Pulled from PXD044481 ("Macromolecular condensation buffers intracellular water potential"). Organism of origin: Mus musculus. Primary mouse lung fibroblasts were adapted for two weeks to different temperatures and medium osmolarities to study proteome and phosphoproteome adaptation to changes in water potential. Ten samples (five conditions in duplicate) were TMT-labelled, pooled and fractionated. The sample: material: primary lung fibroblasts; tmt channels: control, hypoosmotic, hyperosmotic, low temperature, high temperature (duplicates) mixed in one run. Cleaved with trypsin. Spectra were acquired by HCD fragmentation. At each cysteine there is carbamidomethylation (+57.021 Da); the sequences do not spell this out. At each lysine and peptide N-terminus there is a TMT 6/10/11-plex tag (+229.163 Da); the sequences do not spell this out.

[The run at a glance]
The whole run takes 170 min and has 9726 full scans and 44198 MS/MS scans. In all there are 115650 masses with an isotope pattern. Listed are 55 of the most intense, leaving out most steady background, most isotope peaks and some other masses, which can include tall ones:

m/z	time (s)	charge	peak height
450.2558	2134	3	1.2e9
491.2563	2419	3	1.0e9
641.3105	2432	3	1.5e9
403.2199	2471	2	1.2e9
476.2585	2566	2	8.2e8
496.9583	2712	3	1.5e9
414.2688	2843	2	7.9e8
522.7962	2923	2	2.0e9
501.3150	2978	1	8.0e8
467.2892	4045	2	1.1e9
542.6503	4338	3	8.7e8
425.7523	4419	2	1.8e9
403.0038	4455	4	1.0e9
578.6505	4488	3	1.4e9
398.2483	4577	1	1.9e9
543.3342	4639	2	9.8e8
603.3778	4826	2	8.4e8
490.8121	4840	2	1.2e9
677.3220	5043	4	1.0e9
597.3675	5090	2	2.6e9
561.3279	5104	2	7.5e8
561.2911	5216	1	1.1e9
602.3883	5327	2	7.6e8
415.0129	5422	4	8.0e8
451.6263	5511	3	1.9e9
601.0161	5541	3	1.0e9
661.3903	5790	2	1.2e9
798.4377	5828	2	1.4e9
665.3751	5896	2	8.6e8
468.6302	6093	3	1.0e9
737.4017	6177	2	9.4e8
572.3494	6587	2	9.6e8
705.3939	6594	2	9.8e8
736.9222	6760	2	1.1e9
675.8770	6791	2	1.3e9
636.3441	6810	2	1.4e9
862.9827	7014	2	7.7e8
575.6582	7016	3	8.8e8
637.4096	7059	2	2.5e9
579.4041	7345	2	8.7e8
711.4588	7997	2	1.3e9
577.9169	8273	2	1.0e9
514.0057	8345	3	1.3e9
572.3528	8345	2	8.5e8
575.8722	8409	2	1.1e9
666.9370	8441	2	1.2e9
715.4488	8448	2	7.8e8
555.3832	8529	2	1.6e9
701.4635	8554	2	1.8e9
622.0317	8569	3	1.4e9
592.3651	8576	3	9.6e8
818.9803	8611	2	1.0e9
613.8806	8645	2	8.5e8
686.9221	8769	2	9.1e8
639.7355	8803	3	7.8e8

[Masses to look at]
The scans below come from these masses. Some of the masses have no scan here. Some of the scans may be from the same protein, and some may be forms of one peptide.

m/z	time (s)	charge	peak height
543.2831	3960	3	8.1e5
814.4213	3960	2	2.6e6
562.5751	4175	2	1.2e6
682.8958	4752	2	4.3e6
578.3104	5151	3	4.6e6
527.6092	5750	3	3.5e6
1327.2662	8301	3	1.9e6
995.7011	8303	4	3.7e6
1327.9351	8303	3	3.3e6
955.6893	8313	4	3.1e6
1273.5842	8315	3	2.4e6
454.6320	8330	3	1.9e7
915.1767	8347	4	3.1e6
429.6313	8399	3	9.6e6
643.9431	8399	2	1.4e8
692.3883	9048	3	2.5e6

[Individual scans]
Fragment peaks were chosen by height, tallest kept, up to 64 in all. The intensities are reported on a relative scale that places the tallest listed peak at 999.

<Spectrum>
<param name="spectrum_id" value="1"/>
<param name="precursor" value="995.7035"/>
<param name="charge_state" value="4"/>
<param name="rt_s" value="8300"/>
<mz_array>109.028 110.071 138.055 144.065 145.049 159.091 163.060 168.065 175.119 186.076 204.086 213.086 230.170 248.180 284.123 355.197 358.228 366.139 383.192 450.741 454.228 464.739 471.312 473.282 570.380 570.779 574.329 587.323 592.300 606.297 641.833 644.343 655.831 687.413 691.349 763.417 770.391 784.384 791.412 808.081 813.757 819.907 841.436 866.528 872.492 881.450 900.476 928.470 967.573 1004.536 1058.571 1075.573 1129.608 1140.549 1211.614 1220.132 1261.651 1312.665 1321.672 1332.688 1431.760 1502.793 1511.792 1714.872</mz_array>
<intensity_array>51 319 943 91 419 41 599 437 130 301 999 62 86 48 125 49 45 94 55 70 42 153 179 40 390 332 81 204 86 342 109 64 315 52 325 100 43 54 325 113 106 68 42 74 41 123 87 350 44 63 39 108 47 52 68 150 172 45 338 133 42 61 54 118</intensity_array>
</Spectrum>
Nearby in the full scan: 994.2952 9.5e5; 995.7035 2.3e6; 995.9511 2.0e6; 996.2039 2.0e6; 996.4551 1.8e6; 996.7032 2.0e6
Annotation:
110.071	Imm-H
138.055	oxonium HexNAc fragment
144.065	oxonium HexNAc fragment
159.091	Imm-W
168.065	oxonium HexNAc-2H2O
175.119	y(1)
186.076	oxonium HexNAc-H2O
204.086	oxonium HexNAc
213.086	int(PD)
230.170	cleaved tag
284.123	int(PDA)
366.139	oxonium HexHexNAc
383.192	int(PDAV)
454.228	int(PDAVA)
464.739	b(6)²⁺
473.282	y(4)
570.779	b(8)²⁺
574.329	y(5)
587.323	b(3)
606.297	b(9)²⁺
644.343	b(4)
655.831	b(10)²⁺
687.413	y(6)
691.349	b(11)²⁺
763.417	a(5)
784.384	b(12)²⁺
791.412	b(5)
813.757	Y0³⁺
819.907	b(13)²⁺
872.492	y(8)
881.450	Y1³⁺
900.476	a(6)
928.470	b(6)
1058.571	y(9)
1129.608	y(10)
1140.549	b(8)
1220.132	Y0²⁺
1321.672	Y1²⁺
1511.792	y(14)
Candidate: LEDGFHPDAVAWAN[Glycan:HexNAc2Hex7]LTNAIR (very likely)
From: Putative phospholipase B-like 2 (Plbd2, Q3TCN2)

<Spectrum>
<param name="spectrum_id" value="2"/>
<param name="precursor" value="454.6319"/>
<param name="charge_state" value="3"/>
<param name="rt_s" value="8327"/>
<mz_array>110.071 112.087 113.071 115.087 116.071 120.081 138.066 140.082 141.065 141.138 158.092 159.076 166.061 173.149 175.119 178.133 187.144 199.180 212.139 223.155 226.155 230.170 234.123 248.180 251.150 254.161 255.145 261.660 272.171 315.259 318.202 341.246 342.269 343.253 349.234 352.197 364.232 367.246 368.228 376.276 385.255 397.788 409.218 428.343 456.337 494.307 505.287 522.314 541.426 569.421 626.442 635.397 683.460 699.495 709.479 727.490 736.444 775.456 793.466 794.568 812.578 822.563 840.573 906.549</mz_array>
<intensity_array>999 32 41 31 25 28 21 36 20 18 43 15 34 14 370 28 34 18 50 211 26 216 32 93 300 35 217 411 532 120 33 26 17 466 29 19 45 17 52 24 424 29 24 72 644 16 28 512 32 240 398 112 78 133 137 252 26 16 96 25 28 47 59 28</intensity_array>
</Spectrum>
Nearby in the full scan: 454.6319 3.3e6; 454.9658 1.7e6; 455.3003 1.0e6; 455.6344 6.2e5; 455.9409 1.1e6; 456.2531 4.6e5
Annotation:
110.071	Imm-H
112.087	Imm-R-NH3
141.065	int(GT-H2O)
158.092	y(1)-NH3
159.076	int(GT)
175.119	y(1)
223.155	int(LH-CO)
230.170	cleaved tag
251.150	int(LH)
254.161	y(2)-H2O
255.145	y(2)-NH3
261.660	y(4)²⁺
272.171	y(2)
315.259	a(1)
318.202	y(5)²⁺
343.253	b(1)
352.197	int(TLH)
364.232	int(LHL)
367.246	y(3)-H2O
368.228	y(3)-NH3
385.255	y(3)
409.218	int(GTLH)
428.343	a(2)
456.337	b(2)
505.287	y(4)-NH3
522.314	y(4)
541.426	a(3)
569.421	b(3)
626.442	b(4)
635.397	y(5)
699.495	a(5)
709.479	b(5)-H2O
727.490	b(5)
736.444	y(6)
775.456	y(7)-H2O
793.466	y(7)
812.578	a(6)
822.563	b(6)-H2O
840.573	b(6)
906.549	y(8)
Candidate: LLLGTLHLPR (near certain)
From: Negative elongation factor A (Nelfa, Q8BG30)

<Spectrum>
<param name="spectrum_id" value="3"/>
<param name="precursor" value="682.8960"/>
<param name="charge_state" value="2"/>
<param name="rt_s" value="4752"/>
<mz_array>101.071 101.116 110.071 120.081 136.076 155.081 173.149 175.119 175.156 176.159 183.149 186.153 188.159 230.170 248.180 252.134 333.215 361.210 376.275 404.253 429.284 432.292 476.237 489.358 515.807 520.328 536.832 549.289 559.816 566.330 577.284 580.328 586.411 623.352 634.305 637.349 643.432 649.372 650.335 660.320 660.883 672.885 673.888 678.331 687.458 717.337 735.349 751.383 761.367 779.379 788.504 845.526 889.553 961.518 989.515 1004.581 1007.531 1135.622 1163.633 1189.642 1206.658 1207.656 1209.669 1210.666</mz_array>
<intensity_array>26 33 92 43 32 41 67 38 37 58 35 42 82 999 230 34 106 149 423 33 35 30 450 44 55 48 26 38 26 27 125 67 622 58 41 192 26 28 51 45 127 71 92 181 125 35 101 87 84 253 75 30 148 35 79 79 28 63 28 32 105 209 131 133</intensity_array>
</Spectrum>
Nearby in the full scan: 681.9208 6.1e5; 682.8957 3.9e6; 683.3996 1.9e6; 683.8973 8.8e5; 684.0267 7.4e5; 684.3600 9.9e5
Annotation:
230.170	cleaved tag
333.215	a(1)
361.210	b(1)
376.275	y(1)
476.237	b(2)
489.358	y(2)
549.289	a(3)
577.284	b(3)
586.411	y(3)
650.335	a(4)
660.320	b(4)-H2O
673.888	prec-H2O²⁺
678.331	b(4)
687.458	y(4)
751.383	a(5)
761.367	b(5)-H2O
779.379	b(5)
788.504	y(5)
889.553	y(6)
961.518	a(7)
989.515	b(7)
1004.581	y(7)
Candidate: MDTTTPLK (near certain)
From: Negative elongation factor A (Nelfa, Q8BG30)

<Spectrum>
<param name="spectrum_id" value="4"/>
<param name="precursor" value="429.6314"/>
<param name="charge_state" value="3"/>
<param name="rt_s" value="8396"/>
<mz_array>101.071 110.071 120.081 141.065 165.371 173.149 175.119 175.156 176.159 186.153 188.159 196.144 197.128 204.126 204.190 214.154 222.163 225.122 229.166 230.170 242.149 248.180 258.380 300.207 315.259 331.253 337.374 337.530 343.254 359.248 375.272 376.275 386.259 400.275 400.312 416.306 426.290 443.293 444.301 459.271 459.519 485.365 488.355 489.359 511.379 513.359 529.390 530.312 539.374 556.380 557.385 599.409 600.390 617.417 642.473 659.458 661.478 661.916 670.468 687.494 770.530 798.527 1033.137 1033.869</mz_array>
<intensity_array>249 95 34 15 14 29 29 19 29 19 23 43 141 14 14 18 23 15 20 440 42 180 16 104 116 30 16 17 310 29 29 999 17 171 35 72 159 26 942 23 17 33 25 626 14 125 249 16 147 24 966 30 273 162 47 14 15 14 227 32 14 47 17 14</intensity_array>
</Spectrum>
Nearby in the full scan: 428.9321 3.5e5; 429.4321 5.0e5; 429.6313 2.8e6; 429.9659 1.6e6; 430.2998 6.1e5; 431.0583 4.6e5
Annotation:
101.071	Imm-Q
214.154	int(LQ-CO)
230.170	cleaved tag
242.149	int(LQ)
315.259	a(1)
343.254	b(1)
359.248	y(1)-NH3
376.275	y(1)
416.306	a(2)
426.290	b(2)-H2O
444.301	b(2)
489.359	y(2)
529.390	a(3)
539.374	b(3)-H2O
557.385	b(3)
599.409	y(3)-H2O
600.390	y(3)-NH3
617.417	y(3)
642.473	a(4)
670.468	b(4)
770.530	a(5)
798.527	b(5)
Candidate: LTLLQLK (near certain)
From: Putative phospholipase B-like 2 (Plbd2, Q3TCN2)

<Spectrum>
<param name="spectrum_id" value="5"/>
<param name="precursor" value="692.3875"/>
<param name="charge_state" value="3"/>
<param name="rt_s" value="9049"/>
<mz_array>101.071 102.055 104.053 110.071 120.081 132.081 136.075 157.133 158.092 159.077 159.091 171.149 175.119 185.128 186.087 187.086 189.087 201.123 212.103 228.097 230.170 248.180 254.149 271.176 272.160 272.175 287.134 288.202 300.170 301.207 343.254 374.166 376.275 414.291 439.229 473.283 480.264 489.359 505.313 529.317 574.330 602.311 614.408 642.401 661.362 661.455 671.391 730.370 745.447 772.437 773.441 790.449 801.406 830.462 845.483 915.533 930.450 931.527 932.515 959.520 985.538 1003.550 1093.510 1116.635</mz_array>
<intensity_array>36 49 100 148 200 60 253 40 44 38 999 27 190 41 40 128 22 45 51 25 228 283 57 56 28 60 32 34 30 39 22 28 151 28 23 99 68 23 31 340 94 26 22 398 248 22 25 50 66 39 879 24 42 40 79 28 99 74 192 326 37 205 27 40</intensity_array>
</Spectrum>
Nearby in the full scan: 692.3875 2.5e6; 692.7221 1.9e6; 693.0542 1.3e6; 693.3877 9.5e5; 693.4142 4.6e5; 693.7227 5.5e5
Annotation:
101.071	Imm-Q
104.053	Imm-M
157.133	int(IA-CO)
158.092	y(1)-NH3
159.077	int(AS)
159.091	Imm-W
175.119	y(1)
185.128	int(IA)
186.087	int(GQ)
189.087	int(ST)
201.123	int(LS)
230.170	cleaved tag
254.149	int(IAS-H2O)
271.176	y(2)-NH3
272.160	int(IAS)
272.175	int(WI-CO)
287.134	int(TGQ)
288.202	y(2)
300.170	int(WI)
301.207	b(1)
374.166	int(STGQ)
414.291	b(2)
473.283	y(4)
529.317	b(3)
574.330	y(5)
614.408	a(4)
642.401	b(4)
661.362	y(6)
745.447	a(5)
773.441	b(5)
845.483	y(8)
931.527	a(6)
932.515	y(9)
959.520	b(6)
985.538	y(10)-H2O
1003.550	y(10)
1116.635	y(11)
Candidate: ALDLMWIASALSTGQIR (near certain)
From: CMP-N-acetylneuraminate-beta-galactosamide-alpha-2,3-sialyltransferase 2 (St3gal2, Q11204)

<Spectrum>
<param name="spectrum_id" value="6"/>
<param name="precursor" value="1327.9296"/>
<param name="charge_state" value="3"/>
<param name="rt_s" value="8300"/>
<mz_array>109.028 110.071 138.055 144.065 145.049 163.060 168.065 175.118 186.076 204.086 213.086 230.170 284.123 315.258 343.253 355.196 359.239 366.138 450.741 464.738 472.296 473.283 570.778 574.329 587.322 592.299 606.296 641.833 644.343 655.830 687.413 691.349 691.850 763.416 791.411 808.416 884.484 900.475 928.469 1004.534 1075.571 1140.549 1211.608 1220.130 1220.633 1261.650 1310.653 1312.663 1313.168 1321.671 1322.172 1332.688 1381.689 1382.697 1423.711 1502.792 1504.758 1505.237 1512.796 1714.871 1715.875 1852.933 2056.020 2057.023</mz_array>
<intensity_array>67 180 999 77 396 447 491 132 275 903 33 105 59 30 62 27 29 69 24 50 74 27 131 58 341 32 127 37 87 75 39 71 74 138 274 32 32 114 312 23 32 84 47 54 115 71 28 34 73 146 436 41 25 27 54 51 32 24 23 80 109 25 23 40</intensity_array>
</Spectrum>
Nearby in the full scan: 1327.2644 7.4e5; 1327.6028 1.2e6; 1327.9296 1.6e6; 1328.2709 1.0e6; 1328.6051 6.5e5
Annotation:
110.071	Imm-H
138.055	oxonium HexNAc fragment
144.065	oxonium HexNAc fragment
168.065	oxonium HexNAc-2H2O
175.118	y(1)
186.076	oxonium HexNAc-H2O
204.086	oxonium HexNAc
213.086	int(PD)
230.170	cleaved tag
284.123	int(PDA)
315.258	a(1)
343.253	b(1)
359.239	y(3)
366.138	oxonium HexHexNAc
464.738	b(6)²⁺
472.296	b(2)
473.283	y(4)
570.778	b(8)²⁺
574.329	y(5)
587.322	b(3)
606.296	b(9)²⁺
644.343	b(4)
655.830	b(10)²⁺
687.413	y(6)
691.349	b(11)²⁺
691.850	b(11)²⁺ isotope
763.416	a(5)
791.411	b(5)
900.475	a(6)
928.469	b(6)
1140.549	b(8)
1220.130	Y0²⁺
1220.633	Y0²⁺ isotope
1310.653	b(10)
1321.671	Y1²⁺
1322.172	Y1²⁺ isotope
1381.689	b(11)
1382.697	b(11) isotope
1852.933	y(17)
Candidate: LEDGFHPDAVAWAN[Glycan:HexNAc2Hex7]LTNAIR as its M+2 isotope (very likely)
From: Putative phospholipase B-like 2 (Plbd2, Q3TCN2)

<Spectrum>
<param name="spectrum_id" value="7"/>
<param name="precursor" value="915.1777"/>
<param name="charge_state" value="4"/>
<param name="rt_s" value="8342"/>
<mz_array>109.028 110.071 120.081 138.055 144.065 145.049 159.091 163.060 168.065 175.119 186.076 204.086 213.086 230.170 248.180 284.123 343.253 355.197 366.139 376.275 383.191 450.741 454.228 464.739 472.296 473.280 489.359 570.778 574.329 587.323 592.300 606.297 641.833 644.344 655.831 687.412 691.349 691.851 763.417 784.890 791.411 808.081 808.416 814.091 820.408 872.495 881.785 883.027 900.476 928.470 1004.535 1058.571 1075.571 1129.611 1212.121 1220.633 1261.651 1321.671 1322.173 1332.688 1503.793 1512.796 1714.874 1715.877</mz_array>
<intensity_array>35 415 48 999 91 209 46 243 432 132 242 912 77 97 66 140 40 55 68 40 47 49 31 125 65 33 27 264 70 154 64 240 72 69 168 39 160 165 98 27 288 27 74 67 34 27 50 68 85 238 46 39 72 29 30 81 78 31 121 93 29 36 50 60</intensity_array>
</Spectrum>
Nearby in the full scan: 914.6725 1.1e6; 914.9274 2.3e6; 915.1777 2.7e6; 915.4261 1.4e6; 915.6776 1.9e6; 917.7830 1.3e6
Annotation: -
Candidate: no peptide assigned

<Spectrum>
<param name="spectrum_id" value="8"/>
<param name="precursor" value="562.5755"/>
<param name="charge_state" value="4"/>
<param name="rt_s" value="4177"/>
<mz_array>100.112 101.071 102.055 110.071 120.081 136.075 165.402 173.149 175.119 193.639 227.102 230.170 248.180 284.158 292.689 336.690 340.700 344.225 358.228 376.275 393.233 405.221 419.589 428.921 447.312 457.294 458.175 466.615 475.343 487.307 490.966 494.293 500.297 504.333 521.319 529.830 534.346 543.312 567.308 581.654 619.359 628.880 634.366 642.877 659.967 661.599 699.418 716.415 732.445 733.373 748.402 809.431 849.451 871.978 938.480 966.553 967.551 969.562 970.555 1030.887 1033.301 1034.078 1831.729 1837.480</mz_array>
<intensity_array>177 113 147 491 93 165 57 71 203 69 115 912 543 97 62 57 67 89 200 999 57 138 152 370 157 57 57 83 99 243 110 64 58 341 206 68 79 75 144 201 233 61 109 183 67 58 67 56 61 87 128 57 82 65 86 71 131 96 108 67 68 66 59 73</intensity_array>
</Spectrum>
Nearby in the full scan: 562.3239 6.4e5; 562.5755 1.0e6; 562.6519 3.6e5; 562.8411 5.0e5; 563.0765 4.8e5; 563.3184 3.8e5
Annotation:
101.071	Imm-Q
102.055	Imm-E
193.639	b(1)²⁺
230.170	cleaved tag
376.275	y(1)
428.921	b(7)³⁺
466.615	b(8)³⁺
487.307	y(2)-NH3
500.297	b(9)³⁺
504.333	y(2)
521.319	b(5)-NH3²⁺
529.830	b(5)²⁺
543.312	b(10)³⁺
581.654	b(11)³⁺
619.359	y(3)
634.366	b(7)-NH3²⁺
642.877	b(7)²⁺
699.418	b(8)²⁺
748.402	y(4)
849.451	y(5)
871.978	b(11)²⁺
Candidate: RMSPKPELTEDQK as its M+1 isotope (near certain)
From: Centrin-2 (Cetn2, Q9R1K9)

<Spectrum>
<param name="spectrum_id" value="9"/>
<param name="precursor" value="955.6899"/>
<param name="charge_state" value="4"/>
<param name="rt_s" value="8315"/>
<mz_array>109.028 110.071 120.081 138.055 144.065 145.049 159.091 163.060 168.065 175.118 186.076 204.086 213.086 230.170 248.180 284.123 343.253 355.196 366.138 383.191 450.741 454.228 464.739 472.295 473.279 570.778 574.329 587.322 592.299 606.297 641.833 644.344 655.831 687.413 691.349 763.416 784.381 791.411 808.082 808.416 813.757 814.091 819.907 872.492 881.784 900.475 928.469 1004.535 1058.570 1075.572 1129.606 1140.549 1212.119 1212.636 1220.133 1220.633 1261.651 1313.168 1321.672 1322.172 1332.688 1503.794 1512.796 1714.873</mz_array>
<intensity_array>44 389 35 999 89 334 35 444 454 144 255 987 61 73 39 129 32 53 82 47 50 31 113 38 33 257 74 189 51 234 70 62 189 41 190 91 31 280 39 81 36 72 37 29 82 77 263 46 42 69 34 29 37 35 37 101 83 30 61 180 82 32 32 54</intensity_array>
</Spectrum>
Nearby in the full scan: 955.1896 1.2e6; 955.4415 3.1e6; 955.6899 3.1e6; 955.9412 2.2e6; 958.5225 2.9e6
Annotation:
110.071	Imm-H
120.081	Imm-F
138.055	oxonium HexNAc fragment
144.065	oxonium HexNAc fragment
159.091	Imm-W
168.065	oxonium HexNAc-2H2O
175.118	y(1)
186.076	oxonium HexNAc-H2O
204.086	oxonium HexNAc
213.086	int(PD)
230.170	cleaved tag
284.123	int(PDA)
343.253	b(1)
366.138	oxonium HexHexNAc
383.191	int(PDAV)
454.228	int(PDAVA)
464.739	b(6)²⁺
472.295	b(2)
473.279	y(4)
570.778	b(8)²⁺
574.329	y(5)
587.322	b(3)
606.297	b(9)²⁺
644.344	b(4)
655.831	b(10)²⁺
687.413	y(6)
691.349	b(11)²⁺
763.416	a(5)
784.381	b(12)²⁺
791.411	b(5)
813.757	Y0³⁺
814.091	Y0³⁺ isotope
819.907	b(13)²⁺
872.492	y(8)
900.475	a(6)
928.469	b(6)
1058.570	y(9)
1129.606	y(10)
1140.549	b(8)
1220.133	Y0²⁺
1220.633	Y0²⁺ isotope
1321.672	Y1²⁺
1322.172	Y1²⁺ isotope
Candidate: LEDGFHPDAVAWAN[Glycan:HexNAc2Hex6]LTNAIR as its M+2 isotope (very likely)
From: Putative phospholipase B-like 2 (Plbd2, Q3TCN2)

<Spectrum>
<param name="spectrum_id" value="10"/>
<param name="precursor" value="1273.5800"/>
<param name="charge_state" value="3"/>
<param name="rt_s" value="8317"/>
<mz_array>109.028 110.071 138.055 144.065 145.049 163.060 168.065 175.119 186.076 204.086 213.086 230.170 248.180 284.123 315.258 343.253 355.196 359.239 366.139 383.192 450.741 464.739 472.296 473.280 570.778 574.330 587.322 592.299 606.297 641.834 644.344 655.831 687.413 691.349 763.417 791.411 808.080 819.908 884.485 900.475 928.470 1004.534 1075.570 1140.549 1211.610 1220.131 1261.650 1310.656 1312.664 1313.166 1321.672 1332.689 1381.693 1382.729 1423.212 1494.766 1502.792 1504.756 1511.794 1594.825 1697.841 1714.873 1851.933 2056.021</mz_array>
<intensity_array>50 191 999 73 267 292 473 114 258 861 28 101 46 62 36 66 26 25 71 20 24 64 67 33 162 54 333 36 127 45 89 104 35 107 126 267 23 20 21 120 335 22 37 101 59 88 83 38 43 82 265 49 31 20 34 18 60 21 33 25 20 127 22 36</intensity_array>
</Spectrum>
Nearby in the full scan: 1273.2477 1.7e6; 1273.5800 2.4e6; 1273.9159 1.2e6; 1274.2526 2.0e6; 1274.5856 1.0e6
Annotation:
110.071	Imm-H
138.055	oxonium HexNAc fragment
144.065	oxonium HexNAc fragment
168.065	oxonium HexNAc-2H2O
175.119	y(1)
186.076	oxonium HexNAc-H2O
204.086	oxonium HexNAc
213.086	int(PD)
230.170	cleaved tag
284.123	int(PDA)
315.258	a(1)
343.253	b(1)
359.239	y(3)
366.139	oxonium HexHexNAc
383.192	int(PDAV)
464.739	b(6)²⁺
472.296	b(2)
473.280	y(4)
570.778	b(8)²⁺
574.330	y(5)
587.322	b(3)
606.297	b(9)²⁺
644.344	b(4)
655.831	b(10)²⁺
687.413	y(6)
691.349	b(11)²⁺
763.417	a(5)
791.411	b(5)
819.908	b(13)²⁺
900.475	a(6)
928.470	b(6)
1140.549	b(8)
1220.131	Y0²⁺
1310.656	b(10)
1321.672	Y1²⁺
1381.693	b(11)
1423.212	Y2²⁺
1494.766	y(14)-NH3
1511.794	y(14)
Candidate: LEDGFHPDAVAWAN[Glycan:HexNAc2Hex6]LTNAIR as its M+1 isotope (very likely)
From: Putative phospholipase B-like 2 (Plbd2, Q3TCN2)

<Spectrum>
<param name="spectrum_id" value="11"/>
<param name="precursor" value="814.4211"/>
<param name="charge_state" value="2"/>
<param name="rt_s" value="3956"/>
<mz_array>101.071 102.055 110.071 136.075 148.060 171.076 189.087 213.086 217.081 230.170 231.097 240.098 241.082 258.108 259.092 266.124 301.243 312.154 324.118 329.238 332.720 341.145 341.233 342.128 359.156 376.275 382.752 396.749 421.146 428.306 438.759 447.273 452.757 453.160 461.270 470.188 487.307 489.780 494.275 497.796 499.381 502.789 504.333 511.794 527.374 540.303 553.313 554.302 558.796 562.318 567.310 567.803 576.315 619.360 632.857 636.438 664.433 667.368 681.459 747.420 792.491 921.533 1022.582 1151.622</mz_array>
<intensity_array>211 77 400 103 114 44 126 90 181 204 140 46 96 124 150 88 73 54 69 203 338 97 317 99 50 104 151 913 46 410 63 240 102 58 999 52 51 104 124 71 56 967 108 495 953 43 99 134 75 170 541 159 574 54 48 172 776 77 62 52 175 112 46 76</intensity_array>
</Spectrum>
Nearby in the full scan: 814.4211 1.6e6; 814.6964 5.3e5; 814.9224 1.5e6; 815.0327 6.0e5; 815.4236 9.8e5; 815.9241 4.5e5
Annotation:
101.071	Imm-Q
102.055	Imm-E
110.071	Imm-H
148.060	y(1)
189.087	int(SE-CO)
213.086	int(ET-H2O)
217.081	int(SE)
230.170	cleaved tag
231.097	int(ET)
240.098	int(QE-H2O)
258.108	int(QE)
259.092	y(2)-H2O
266.124	int(HQ)
301.243	a(1)
329.238	b(1)
341.145	int(QET-H2O)
359.156	int(QET)
428.306	b(2)
452.757	b(6)-NH3²⁺
461.270	b(6)²⁺
499.381	a(3)
502.789	b(7)-H2O²⁺
511.794	b(7)²⁺
527.374	b(3)
567.310	b(8)-H2O²⁺
567.803	b(8)-NH3²⁺
576.315	b(8)²⁺
632.857	b(9)²⁺
636.438	a(4)
664.433	b(4)
667.368	b(10)-H2O²⁺
792.491	b(5)
921.533	b(6)
1022.582	b(7)
1151.622	b(8)
Candidate: VVVHQETEISEE (near certain)
From: Protein 4.1 (Epb41, P48193)

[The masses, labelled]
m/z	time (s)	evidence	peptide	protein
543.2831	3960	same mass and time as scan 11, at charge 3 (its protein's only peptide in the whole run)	VVVHQETEISEE	Epb41 (rests on one peptide)
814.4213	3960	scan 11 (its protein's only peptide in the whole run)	VVVHQETEISEE	Epb41 (rests on one peptide)
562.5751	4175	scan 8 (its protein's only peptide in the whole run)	RMSPKPELTEDQK as its M+1 isotope	Cetn2 (rests on one peptide)
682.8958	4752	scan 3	MDTTTPLK	Nelfa
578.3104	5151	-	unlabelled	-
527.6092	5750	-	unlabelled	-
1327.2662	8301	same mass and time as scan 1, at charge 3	LEDGFHPDAVAWAN[Glycan:HexNAc2Hex7]LTNAIR	Plbd2
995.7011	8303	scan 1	LEDGFHPDAVAWAN[Glycan:HexNAc2Hex7]LTNAIR	Plbd2
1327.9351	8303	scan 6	LEDGFHPDAVAWAN[Glycan:HexNAc2Hex7]LTNAIR as its M+2 isotope	Plbd2
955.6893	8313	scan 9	LEDGFHPDAVAWAN[Glycan:HexNAc2Hex6]LTNAIR as its M+2 isotope	Plbd2
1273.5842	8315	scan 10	LEDGFHPDAVAWAN[Glycan:HexNAc2Hex6]LTNAIR as its M+1 isotope	Plbd2
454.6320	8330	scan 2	LLLGTLHLPR	Nelfa
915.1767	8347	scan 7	unlabelled	-
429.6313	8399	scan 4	LTLLQLK	Plbd2
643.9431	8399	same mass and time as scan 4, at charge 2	LTLLQLK	Plbd2
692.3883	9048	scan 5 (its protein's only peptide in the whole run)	ALDLMWIASALSTGQIR	St3gal2 (rests on one peptide)

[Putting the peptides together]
- Scans 1, 4, 6, 9 and 10: 2 peptides of Putative phospholipase B-like 2 (Plbd2, Q3TCN2). These scans cover residues 80-99 and 189-195 of its 594 residues.
- Scans 2 and 3: 2 peptides of Negative elongation factor A (Nelfa, Q8BG30). These scans cover residues 56-65 and 208-215 of its 530 residues.